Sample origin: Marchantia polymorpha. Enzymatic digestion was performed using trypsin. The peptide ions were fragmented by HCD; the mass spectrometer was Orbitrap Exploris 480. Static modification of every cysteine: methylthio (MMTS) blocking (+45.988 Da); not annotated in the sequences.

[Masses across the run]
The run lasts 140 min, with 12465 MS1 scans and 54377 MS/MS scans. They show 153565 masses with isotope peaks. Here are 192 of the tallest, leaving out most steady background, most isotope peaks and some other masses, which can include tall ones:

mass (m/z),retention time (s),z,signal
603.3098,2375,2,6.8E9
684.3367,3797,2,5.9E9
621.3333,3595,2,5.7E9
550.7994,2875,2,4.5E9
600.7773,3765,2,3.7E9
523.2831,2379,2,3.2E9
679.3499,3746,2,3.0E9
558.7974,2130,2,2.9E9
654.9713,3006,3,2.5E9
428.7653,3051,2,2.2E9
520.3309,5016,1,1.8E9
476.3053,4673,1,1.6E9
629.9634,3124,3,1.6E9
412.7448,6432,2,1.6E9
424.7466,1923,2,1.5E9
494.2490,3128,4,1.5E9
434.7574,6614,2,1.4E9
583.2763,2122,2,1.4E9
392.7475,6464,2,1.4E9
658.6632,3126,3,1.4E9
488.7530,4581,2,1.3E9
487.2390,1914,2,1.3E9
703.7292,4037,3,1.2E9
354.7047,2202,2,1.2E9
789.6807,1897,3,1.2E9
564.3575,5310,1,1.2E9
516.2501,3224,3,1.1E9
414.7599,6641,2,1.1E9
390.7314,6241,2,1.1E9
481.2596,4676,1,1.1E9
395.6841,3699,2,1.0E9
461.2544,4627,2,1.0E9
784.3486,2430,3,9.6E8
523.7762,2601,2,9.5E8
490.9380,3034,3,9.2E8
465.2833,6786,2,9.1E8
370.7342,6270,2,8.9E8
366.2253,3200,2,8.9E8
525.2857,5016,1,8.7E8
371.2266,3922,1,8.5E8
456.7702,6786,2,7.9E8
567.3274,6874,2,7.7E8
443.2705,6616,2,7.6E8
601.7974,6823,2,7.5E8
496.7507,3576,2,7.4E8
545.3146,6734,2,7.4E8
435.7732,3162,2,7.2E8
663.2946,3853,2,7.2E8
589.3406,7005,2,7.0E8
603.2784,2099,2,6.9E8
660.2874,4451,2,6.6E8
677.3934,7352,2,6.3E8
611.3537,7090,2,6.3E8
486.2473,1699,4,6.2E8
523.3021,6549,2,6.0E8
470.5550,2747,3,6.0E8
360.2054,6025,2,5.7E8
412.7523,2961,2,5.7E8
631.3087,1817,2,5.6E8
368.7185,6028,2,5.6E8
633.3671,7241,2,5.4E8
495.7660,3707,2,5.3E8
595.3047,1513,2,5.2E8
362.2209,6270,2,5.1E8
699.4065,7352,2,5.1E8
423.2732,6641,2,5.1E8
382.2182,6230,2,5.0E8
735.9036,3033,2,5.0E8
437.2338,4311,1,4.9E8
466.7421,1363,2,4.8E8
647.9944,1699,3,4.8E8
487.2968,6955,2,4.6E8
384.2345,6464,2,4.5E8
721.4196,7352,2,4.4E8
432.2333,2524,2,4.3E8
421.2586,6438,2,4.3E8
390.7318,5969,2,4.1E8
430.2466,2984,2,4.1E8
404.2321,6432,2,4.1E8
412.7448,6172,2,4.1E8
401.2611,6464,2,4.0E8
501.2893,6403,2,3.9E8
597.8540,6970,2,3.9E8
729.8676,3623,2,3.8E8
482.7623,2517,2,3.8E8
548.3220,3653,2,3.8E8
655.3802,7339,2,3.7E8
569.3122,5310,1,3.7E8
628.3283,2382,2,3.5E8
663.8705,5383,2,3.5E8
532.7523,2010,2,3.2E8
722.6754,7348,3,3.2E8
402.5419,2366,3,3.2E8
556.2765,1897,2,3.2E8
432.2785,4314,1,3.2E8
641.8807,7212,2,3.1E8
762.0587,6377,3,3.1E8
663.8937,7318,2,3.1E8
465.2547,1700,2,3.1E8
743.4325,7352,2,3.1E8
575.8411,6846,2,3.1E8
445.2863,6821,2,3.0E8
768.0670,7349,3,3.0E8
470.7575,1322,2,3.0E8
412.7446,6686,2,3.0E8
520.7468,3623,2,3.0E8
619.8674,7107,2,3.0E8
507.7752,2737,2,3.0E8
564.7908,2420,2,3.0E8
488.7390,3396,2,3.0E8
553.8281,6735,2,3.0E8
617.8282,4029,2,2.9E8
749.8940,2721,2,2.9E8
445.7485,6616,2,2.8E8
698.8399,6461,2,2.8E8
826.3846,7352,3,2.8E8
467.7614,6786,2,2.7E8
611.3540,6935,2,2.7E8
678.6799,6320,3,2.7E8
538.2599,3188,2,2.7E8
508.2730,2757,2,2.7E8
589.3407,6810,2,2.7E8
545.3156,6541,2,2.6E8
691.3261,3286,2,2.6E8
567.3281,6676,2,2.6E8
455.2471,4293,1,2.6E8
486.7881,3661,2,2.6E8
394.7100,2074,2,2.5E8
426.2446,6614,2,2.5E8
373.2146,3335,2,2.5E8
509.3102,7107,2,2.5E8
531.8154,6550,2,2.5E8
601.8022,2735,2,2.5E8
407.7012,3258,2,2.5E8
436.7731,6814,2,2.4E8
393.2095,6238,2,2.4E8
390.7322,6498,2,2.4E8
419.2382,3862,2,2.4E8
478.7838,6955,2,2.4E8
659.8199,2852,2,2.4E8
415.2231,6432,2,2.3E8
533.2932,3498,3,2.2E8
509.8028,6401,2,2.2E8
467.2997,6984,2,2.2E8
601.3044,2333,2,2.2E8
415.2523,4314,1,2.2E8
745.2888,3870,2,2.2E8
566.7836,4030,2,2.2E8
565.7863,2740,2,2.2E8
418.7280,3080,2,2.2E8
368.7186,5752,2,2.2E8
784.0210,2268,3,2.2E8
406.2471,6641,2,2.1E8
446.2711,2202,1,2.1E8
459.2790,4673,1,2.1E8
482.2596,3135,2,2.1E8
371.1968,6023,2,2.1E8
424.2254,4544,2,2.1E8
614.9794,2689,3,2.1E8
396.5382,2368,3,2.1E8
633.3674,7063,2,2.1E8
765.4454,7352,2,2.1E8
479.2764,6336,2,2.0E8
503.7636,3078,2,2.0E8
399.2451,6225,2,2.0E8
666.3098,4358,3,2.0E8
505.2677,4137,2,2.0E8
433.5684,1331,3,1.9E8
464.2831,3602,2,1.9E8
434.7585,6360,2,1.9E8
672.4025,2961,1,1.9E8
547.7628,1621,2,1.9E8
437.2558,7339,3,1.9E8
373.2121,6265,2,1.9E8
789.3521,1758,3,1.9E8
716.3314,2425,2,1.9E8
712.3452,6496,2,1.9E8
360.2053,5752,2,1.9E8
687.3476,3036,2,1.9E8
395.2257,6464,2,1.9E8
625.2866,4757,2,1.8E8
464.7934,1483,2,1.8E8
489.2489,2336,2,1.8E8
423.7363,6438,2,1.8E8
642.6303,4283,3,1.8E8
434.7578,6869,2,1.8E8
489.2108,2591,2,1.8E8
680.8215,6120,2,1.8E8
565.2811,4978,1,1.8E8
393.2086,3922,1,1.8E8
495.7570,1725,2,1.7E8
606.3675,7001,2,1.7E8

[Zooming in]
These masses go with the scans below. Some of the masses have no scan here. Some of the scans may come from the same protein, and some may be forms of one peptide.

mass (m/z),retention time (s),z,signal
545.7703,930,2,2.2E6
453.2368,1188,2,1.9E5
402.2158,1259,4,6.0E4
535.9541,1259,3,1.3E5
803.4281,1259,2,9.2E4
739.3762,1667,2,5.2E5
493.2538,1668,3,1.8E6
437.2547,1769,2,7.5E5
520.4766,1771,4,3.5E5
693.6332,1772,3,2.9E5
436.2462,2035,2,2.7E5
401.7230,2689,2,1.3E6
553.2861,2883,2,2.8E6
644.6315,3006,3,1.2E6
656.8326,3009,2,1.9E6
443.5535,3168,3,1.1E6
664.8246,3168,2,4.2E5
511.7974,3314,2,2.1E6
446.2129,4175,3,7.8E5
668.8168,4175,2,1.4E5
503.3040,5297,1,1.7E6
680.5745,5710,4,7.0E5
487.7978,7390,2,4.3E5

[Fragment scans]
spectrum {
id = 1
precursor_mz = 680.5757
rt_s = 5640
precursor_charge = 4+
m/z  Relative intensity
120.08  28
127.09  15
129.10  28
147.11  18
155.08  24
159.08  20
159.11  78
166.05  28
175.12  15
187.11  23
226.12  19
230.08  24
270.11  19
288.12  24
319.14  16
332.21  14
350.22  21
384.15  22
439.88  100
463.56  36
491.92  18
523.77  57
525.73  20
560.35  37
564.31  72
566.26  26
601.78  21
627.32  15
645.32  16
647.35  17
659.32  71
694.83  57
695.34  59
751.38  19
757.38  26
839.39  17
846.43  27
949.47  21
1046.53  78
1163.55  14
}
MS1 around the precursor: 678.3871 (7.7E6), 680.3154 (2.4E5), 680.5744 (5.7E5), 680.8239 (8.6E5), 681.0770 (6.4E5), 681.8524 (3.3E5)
Peak labels: none
Possible identities: no confident match

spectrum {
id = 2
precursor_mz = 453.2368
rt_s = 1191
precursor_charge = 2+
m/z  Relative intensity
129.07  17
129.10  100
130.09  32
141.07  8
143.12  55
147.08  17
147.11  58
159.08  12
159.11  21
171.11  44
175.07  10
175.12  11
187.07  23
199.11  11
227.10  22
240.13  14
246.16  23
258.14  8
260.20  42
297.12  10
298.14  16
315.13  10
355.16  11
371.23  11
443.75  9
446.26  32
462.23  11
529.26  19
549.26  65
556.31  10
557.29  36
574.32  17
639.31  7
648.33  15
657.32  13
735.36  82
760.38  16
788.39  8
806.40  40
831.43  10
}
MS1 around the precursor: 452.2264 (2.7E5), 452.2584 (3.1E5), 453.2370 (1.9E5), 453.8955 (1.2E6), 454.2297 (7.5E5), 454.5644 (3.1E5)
Peak labels: y1 (175.12); y2 (246.16); y4 (462.23); y5 (549.26); y6 (648.33); y7 (735.36); y8 (806.40); b2 (171.11); b3 (258.14); y8-H2O (788.39); b3-H2O (240.13); a2 (143.12)
Possible identities:
#1 VASVSSEAR (prob. 0.99)
Source protein: DnaJ homologue subfamily C GRV2/DNAJC13 N-terminal domain-containing protein (AXG93_857s1430, A0A176WCD4)
Probably co-isolated: SSKPEAGEQGELK, 3+, precursor 453.90. Ions: y1 (147.11); b2 (175.07); y2 (260.20); y4 (446.26); b5 (529.26); y5 (574.32); b7 (657.32); y7 (760.38)

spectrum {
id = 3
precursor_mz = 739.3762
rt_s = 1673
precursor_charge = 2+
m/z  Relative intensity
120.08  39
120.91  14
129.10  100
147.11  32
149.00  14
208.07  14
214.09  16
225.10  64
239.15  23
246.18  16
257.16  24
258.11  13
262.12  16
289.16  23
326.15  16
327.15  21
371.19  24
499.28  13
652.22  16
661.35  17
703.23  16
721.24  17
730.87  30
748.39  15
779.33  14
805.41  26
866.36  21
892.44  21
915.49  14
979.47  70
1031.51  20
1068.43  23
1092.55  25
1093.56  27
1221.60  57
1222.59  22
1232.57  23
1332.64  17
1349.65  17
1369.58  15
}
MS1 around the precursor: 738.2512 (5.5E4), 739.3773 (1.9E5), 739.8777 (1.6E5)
Peak labels: y1 (147.11); y2 (246.18); y6 (661.35); y7 (748.39); y8 (805.41); y9 (892.44); y10 (979.47); y11 (1092.55); y12 (1221.60); y13 (1349.65); b2 (257.16); b4 (499.28); b10 (1031.51); b12 (1232.57); y1-H2O (129.10); y13-NH3 (1332.64); b2-H2O (239.15); prec-NH3++ (730.87); internal QE (258.11); internal QEL (371.19); y11 isotope (1093.56)
Possible identities:
#1 KQELSSGSVDSNVK (prob. 0.99)
Source protein: V-type proton ATPase subunit G (AXG93_1988s1240, A0A176VVJ0)

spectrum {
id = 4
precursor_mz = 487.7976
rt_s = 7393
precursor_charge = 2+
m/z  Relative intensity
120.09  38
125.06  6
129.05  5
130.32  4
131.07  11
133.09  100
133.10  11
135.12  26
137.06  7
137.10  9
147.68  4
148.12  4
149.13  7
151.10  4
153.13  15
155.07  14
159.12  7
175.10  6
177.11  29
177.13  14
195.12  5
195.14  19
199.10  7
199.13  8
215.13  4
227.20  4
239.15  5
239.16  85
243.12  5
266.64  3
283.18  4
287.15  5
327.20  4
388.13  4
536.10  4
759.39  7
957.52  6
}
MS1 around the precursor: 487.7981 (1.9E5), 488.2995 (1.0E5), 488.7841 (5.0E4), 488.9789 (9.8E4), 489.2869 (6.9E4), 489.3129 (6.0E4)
Peak labels: none
Possible identities: no reliable match

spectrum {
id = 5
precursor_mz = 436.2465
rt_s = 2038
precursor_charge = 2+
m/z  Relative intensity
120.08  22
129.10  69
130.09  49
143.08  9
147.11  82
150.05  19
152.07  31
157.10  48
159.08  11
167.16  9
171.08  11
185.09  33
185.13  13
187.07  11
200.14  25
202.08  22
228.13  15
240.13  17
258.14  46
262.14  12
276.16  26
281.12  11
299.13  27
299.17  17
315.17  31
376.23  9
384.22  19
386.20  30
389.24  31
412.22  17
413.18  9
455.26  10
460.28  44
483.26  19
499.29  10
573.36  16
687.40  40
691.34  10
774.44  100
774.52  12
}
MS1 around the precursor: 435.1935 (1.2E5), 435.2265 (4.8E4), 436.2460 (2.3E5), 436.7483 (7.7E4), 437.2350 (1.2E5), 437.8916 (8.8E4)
Peak labels: y1 (147.11); y2 (276.16); y3 (389.24); y4 (460.28); y5 (573.36); y6 (687.40); y7 (774.44); b2 (185.09); b3 (299.13); b4 (412.22); b5 (483.26); y1-H2O (129.10); y1-NH3 (130.09); y2-H2O (258.14); b3-H2O (281.12); a2 (157.10); a4 (384.22); a5 (455.26); internal IA (185.13); internal NI-CO (200.14); internal SN (202.08); internal NI (228.13); internal NIA (299.17); internal SNI (315.17); internal SNIA (386.20)
Possible identities:
#1 PSNIALEK (prob. 0.99)
Source protein: Plus3 domain-containing protein (Mp_1g16830, A0AAF6AR00)

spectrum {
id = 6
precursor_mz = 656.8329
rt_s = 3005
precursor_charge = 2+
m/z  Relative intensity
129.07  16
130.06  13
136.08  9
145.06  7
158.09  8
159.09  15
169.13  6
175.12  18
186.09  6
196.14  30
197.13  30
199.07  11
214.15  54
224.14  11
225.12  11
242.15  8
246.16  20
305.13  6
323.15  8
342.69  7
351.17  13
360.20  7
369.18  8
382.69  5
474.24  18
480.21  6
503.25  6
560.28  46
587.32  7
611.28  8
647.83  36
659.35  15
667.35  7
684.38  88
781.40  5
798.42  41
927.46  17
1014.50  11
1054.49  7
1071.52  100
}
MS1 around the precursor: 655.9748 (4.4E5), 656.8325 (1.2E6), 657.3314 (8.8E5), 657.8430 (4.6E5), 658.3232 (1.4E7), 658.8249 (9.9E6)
Peak labels: y1 (175.12); y2 (246.16); y3 (360.20); y4 (474.24); y5 (587.32); y6 (684.38); y6++ (342.69); y7 (798.42); y8 (927.46); y9 (1014.50); y10 (1071.52); b2 (242.15); y1-NH3 (158.09); y6-NH3 (667.35); y7-NH3 (781.40); y10-NH3 (1054.49); b2-H2O (224.14); b2-NH3 (225.12); b4-NH3 (369.18); b6-H2O (611.28); a2 (214.15); prec-H2O++ (647.83); internal GS (145.06); internal NA (186.09)
Possible identities:
#1 QIGSENPLNNAR (prob. 0.99)
Source protein: Small ribosomal subunit protein uS5c (AXG93_4346s1010, A0A176WU79)

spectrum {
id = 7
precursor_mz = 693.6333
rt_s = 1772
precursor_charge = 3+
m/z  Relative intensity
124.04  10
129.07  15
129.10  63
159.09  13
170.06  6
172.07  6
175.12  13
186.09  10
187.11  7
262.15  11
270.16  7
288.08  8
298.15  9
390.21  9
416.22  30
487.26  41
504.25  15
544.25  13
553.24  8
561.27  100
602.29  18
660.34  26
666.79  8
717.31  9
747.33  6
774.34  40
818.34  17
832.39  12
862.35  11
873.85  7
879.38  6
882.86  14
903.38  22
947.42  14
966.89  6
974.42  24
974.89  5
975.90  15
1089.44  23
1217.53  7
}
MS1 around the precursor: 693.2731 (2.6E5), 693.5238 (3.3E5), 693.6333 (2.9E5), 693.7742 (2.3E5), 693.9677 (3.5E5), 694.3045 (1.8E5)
Peak labels: y1 (175.12); y4 (416.22); y5 (487.26); y6 (602.29); y7 (717.31); y8 (774.34); y9 (903.38); y10 (974.42); y11 (1089.44); y12 (1217.53); y13++ (666.79); y16++ (818.34); y17++ (882.86); y18++ (975.90); b6 (747.33); b7 (862.35); b9++ (553.24); y17-H2O++ (873.85); y18-H2O++ (966.89); b2-NH3 (298.15); internal GDD (288.08); imm W (159.09)
Possible identities:
#1 KWESTDDKDAEGDDAPSGR (prob. 0.99)
Source protein: Small ribosomal subunit protein uS5c (AXG93_4346s1010, A0A176WU79)

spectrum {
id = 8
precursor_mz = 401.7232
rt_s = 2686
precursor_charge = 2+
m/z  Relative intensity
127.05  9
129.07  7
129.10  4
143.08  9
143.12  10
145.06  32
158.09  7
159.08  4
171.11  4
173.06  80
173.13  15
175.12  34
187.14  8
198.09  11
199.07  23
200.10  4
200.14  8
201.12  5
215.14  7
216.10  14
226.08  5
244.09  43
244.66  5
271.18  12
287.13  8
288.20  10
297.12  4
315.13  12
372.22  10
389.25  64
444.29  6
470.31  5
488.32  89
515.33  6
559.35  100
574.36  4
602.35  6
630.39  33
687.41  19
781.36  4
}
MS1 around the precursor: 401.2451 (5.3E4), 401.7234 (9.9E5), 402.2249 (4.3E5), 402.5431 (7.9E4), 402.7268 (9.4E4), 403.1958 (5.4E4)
Peak labels: y1 (175.12); y4 (488.32); y4++ (244.66); y5 (559.35); b3 (244.09); b4 (315.13); y1-NH3 (158.09); y4-H2O (470.31); y5-H2O++ (271.18); b3-H2O (226.08); b4-H2O (297.12); a2 (159.08); a3 (216.10); a4 (287.13); internal GA (129.07); internal LS-CO (173.13); internal LS (201.12)
Possible identities:
#1 EGGALLSR (prob. 0.30)
Source protein: Uncharacterized protein (MARPO_0151s0011, A0A2R6W4Z6), if the peptide is right

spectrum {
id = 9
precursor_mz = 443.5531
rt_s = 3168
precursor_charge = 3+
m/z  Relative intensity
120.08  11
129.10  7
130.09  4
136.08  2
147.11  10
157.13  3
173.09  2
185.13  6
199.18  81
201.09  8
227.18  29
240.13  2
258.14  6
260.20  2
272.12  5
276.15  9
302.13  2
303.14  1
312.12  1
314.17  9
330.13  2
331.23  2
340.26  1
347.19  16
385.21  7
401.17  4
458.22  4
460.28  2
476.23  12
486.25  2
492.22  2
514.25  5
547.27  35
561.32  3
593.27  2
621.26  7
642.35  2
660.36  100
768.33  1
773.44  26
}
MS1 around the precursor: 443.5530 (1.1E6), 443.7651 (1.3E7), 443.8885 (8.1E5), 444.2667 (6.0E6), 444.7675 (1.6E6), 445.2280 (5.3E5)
Peak labels: y1 (147.11); y2 (260.20); y3 (331.23); y4 (460.28); y5 (561.32); b4 (492.22); b5 (621.26); b6 (768.33); y1-H2O (129.10); y1-NH3 (130.09); b2-NH3 (303.14); a5 (593.27); imm F (120.08); imm Y (136.08)
Possible identities:
#1 YRDGEFTEALK (prob. 0.90)
Source protein: Uncharacterized protein (AXG93_285s1480, A0A176VRK3)
Probably co-isolated: LLLAEAEK, 2+, precursor 443.77. Ions: b2 (227.18); y2 (276.15); b3 (340.26); y3 (347.19); y4 (476.23); y5 (547.27); y6 (660.36); y7 (773.44)

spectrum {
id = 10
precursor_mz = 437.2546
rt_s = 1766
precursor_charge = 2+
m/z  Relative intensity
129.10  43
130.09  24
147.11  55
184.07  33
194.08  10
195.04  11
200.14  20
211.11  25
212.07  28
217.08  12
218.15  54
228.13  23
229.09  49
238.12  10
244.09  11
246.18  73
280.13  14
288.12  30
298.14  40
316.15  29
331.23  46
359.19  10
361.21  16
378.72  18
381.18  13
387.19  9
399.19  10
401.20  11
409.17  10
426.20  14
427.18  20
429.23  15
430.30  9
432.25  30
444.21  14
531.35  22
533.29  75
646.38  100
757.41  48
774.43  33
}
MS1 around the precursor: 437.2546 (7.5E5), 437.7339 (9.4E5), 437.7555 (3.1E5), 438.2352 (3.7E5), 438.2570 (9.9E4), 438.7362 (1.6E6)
Peak labels: y1 (147.11); y2 (218.15); y3 (331.23); y4 (430.30); y5 (531.35); y6 (646.38); y7 (774.43); b2 (228.13); b4 (444.21); y1-H2O (129.10); y1-NH3 (130.09); y7-NH3 (757.41); y7-H2O++ (378.72); b2-NH3 (211.11); b4-H2O (426.20); b4-NH3 (427.18); a2 (200.14); internal DT (217.08); internal QD (244.09); internal DTV-H2O (298.14); internal DTV (316.15); internal DTVI (429.23)
Possible identities:
#1 VQDTVIAK (prob. 0.99)
Source protein: DnaJ homologue subfamily C GRV2/DNAJC13 N-terminal domain-containing protein (AXG93_857s1430, A0A176WCD4)

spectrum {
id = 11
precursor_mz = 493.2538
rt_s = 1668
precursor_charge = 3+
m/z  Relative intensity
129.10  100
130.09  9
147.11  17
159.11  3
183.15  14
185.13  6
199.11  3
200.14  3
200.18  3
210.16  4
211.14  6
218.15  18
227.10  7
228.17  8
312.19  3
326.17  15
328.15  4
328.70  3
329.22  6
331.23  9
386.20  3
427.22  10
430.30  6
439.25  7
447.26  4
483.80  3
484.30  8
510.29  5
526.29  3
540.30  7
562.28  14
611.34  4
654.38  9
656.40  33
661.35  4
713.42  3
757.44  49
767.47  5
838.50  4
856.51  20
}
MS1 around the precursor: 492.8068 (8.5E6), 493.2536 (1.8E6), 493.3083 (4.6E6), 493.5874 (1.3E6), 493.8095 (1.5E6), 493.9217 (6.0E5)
Peak labels: y1 (147.11); y4 (447.26); y5 (562.28); y6 (661.35); b3 (386.20); y1-H2O (129.10); y1-NH3 (130.09)
Possible identities:
#1 KQELSSGSVDSNVK (prob. 0.90)
Source protein: V-type proton ATPase subunit G (AXG93_1988s1240, A0A176VVJ0)
Probably co-isolated: KVTPEVIAK, 2+, precursor 492.81. Ions: y2 (218.15); b2 (228.17); b3 (329.22); y3 (331.23); y4 (430.30); b6 (654.38); y6 (656.40); y7 (757.44); b7 (767.47); b8 (838.50); y8 (856.51)

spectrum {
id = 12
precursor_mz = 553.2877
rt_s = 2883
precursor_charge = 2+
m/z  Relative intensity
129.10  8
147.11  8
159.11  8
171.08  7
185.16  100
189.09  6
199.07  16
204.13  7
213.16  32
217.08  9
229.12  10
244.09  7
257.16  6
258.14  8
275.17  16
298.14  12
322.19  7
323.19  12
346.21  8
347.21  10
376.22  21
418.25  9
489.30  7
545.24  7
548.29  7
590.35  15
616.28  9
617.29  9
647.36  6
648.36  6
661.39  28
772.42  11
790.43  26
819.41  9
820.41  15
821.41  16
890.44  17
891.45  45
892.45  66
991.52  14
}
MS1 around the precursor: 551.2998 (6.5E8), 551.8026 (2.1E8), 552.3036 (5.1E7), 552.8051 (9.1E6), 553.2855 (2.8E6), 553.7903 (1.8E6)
Peak labels: y1 (147.11); y2 (275.17); y3 (376.22); y4 (489.30); y5 (590.35); y6 (661.39); y7 (790.43); b2 (217.08); y1-H2O (129.10); y2-H2O (257.16); y2-NH3 (258.14); y7-H2O (772.42); b2-H2O (199.07); b3-H2O (298.14); a2 (189.09)
Possible identities:
#1 ESVEATLTQK (prob. 0.99)
Source protein: BolA-like protein (AXG93_146s1190, A0A176W7S2)

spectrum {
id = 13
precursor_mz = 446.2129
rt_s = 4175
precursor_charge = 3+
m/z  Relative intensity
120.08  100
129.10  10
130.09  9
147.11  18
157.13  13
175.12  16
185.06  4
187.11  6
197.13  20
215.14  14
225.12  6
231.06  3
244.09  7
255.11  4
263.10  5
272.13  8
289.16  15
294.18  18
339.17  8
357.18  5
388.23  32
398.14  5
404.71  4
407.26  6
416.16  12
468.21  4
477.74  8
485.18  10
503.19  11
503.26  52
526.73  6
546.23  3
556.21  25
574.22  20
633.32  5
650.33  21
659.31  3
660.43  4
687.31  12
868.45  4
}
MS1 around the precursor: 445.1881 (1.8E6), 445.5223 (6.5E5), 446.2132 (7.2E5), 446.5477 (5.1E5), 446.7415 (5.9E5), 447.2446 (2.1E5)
Peak labels: y1 (175.12); y2 (289.16); y3 (388.23); y4 (503.26); y5 (650.33); b3 (416.16); b4 (503.19); b5 (574.22); b6 (687.31); y2-NH3 (272.13); b3-H2O (398.14); b4-H2O (485.18); b5-H2O (556.21); a5 (546.23); a6 (659.31); internal FD (263.10); imm F (120.08)
Possible identities:
#1 DYHSALFDVNR (prob. 0.99)
Source protein: Uncharacterized protein (AXG93_285s1480, A0A176VRK3)

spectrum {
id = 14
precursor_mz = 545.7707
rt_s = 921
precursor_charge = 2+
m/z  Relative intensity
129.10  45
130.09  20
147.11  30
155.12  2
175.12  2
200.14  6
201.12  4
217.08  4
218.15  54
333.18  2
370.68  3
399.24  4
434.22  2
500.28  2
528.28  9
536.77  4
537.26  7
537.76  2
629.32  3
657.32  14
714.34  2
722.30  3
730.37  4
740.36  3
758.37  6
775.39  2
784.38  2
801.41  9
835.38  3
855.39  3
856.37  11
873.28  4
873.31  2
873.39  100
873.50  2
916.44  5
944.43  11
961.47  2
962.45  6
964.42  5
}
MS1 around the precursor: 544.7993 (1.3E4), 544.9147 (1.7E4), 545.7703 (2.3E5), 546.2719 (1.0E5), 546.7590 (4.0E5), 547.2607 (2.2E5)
Peak labels: y1 (147.11); y2 (218.15); y3 (333.18); y4 (434.22); b3 (399.24); b4 (528.28); b5 (657.32); b6 (758.37); b7 (873.39); b8 (944.43); y1-H2O (129.10); y1-NH3 (130.09); y2-H2O (200.14); y2-NH3 (201.12); b6-H2O (740.36); b6-H2O++ (370.68); b7-H2O (855.39); b7-NH3 (856.37); a4 (500.28); a5 (629.32); a6 (730.37); a8 (916.44); prec-H2O++ (536.77); prec-NH3++ (537.26); internal TD (217.08)
Possible identities:
#1 RLEEETDAK (prob. 0.99)
Source protein: V-type proton ATPase subunit G (AXG93_1988s1240, A0A176VVJ0)

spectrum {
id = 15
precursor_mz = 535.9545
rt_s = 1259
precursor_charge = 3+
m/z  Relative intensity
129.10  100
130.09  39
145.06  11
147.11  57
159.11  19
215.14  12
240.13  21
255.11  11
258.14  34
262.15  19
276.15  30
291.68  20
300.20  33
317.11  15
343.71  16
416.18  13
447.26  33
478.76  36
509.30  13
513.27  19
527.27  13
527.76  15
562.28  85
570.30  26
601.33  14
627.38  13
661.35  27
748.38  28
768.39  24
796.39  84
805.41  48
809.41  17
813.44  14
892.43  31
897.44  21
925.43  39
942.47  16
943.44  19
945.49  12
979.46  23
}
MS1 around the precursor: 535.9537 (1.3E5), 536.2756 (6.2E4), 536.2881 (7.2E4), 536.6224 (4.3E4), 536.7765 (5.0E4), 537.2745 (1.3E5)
Against scan 11, this peptide measures about 128.10 Da heavier. Recurring here: scan 11's y1, y4, y5 and y6.
Peak labels: y1 (147.11); y4 (447.26); y5 (562.28); y6 (661.35); y7 (748.38); y8 (805.41); y9 (892.43); y10 (979.46); b2++ (129.10); b5 (627.38); b9 (945.49); y1-NH3 (130.09); internal SG (145.06); internal DSN (317.11); internal VDSN (416.18)
Possible identities:
#1 KKQELSSGSVDSNVK (prob. 0.90)
Source protein: V-type proton ATPase subunit G (AXG93_1988s1240, A0A176VVJ0)

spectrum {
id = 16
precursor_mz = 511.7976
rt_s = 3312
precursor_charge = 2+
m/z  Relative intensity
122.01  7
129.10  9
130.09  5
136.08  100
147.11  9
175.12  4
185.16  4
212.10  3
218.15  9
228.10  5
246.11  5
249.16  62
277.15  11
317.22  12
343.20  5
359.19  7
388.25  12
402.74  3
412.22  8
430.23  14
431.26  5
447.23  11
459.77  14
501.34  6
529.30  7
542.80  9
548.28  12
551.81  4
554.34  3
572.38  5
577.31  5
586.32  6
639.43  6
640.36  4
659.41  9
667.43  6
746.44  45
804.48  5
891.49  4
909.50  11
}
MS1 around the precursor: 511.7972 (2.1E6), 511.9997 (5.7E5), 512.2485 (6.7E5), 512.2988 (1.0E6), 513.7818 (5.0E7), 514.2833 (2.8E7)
Peak labels: y1 (147.11); y2 (218.15); y3 (317.22); y4 (388.25); y5 (501.34); y6 (572.38); y7 (659.41); y8 (746.44); y9 (909.50); b2 (277.15); y1-H2O (129.10); y1-NH3 (130.09); y9-H2O (891.49); a2 (249.16); internal SSA-H2O (228.10); internal SSA (246.11); internal SALA (343.20); internal SSAL (359.19); imm Y (136.08)
Possible identities:
#1 LYSSALAVAK (prob. 0.99)
Source protein: Uncharacterized protein (AXG93_285s1480, A0A176VRK3)
Probably co-isolated: RVLGQLHGGPSSCSATGTNR, 4+, precursor 511.75. Ions: y1 (175.12); y4 (447.23); y5 (548.28); b5 (554.34); b7 (804.48)

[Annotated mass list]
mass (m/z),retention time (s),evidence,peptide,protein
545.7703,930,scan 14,RLEEETDAK,V-type proton ATPase subunit G (A0A176VVJ0)
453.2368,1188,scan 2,VASVSSEAR,DnaJ homologue subfamily C GRV2/DNAJC13 N-terminal domain-containing protein (A0A176WCD4)
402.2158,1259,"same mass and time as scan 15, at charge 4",KKQELSSGSVDSNVK,V-type proton ATPase subunit G (A0A176VVJ0)
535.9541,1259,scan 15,KKQELSSGSVDSNVK,V-type proton ATPase subunit G (A0A176VVJ0)
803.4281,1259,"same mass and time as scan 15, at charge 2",KKQELSSGSVDSNVK,V-type proton ATPase subunit G (A0A176VVJ0)
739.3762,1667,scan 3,KQELSSGSVDSNVK,V-type proton ATPase subunit G (A0A176VVJ0)
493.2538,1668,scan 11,KQELSSGSVDSNVK,V-type proton ATPase subunit G (A0A176VVJ0)
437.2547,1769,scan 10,VQDTVIAK,DnaJ homologue subfamily C GRV2/DNAJC13 N-terminal domain-containing protein (A0A176WCD4)
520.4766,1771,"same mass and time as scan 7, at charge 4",KWESTDDKDAEGDDAPSGR,Small ribosomal subunit protein uS5c (A0A176WU79)
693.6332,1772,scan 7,KWESTDDKDAEGDDAPSGR,Small ribosomal subunit protein uS5c (A0A176WU79)
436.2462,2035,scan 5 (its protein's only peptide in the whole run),PSNIALEK,Plus3 domain-containing protein (A0AAF6AR00) (rests on one peptide)
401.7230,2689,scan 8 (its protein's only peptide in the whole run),EGGALLSR (only a guess),"Uncharacterized protein (A0A2R6W4Z6), if the peptide is right (rests on one peptide)"
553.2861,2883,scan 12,ESVEATLTQK,BolA-like protein (A0A176W7S2)
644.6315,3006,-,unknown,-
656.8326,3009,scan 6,QIGSENPLNNAR,Small ribosomal subunit protein uS5c (A0A176WU79)
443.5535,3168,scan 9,YRDGEFTEALK,Uncharacterized protein (A0A176VRK3)
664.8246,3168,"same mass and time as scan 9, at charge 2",YRDGEFTEALK,Uncharacterized protein (A0A176VRK3)
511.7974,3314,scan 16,LYSSALAVAK,Uncharacterized protein (A0A176VRK3)
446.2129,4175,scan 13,DYHSALFDVNR,Uncharacterized protein (A0A176VRK3)
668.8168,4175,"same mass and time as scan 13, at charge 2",DYHSALFDVNR,Uncharacterized protein (A0A176VRK3)
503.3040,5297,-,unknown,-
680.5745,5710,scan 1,unknown,-
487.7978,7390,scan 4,unknown,-

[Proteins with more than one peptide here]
- Scans 2 and 10: 2 peptides of DnaJ homologue subfamily C GRV2/DNAJC13 N-terminal domain-containing protein (AXG93_857s1430, A0A176WCD4). These scans cover residues 1800-1808 and 1939-1946 of its 2974 residues.
- Scans 3, 11, 14 and 15: 3 peptides of V-type proton ATPase subunit G (AXG93_1988s1240, A0A176VVJ0). These scans cover residues 56-79 of its 107 residues.
- Scans 6 and 7: 2 peptides of Small ribosomal subunit protein uS5c (AXG93_4346s1010, A0A176WU79). These scans cover residues 110-128 and 272-283 of its 311 residues.
- Scans 9, 13 and 16: 3 peptides of Uncharacterized protein (AXG93_285s1480, A0A176VRK3). These scans cover residues 15-35 and 90-100 of its 223 residues.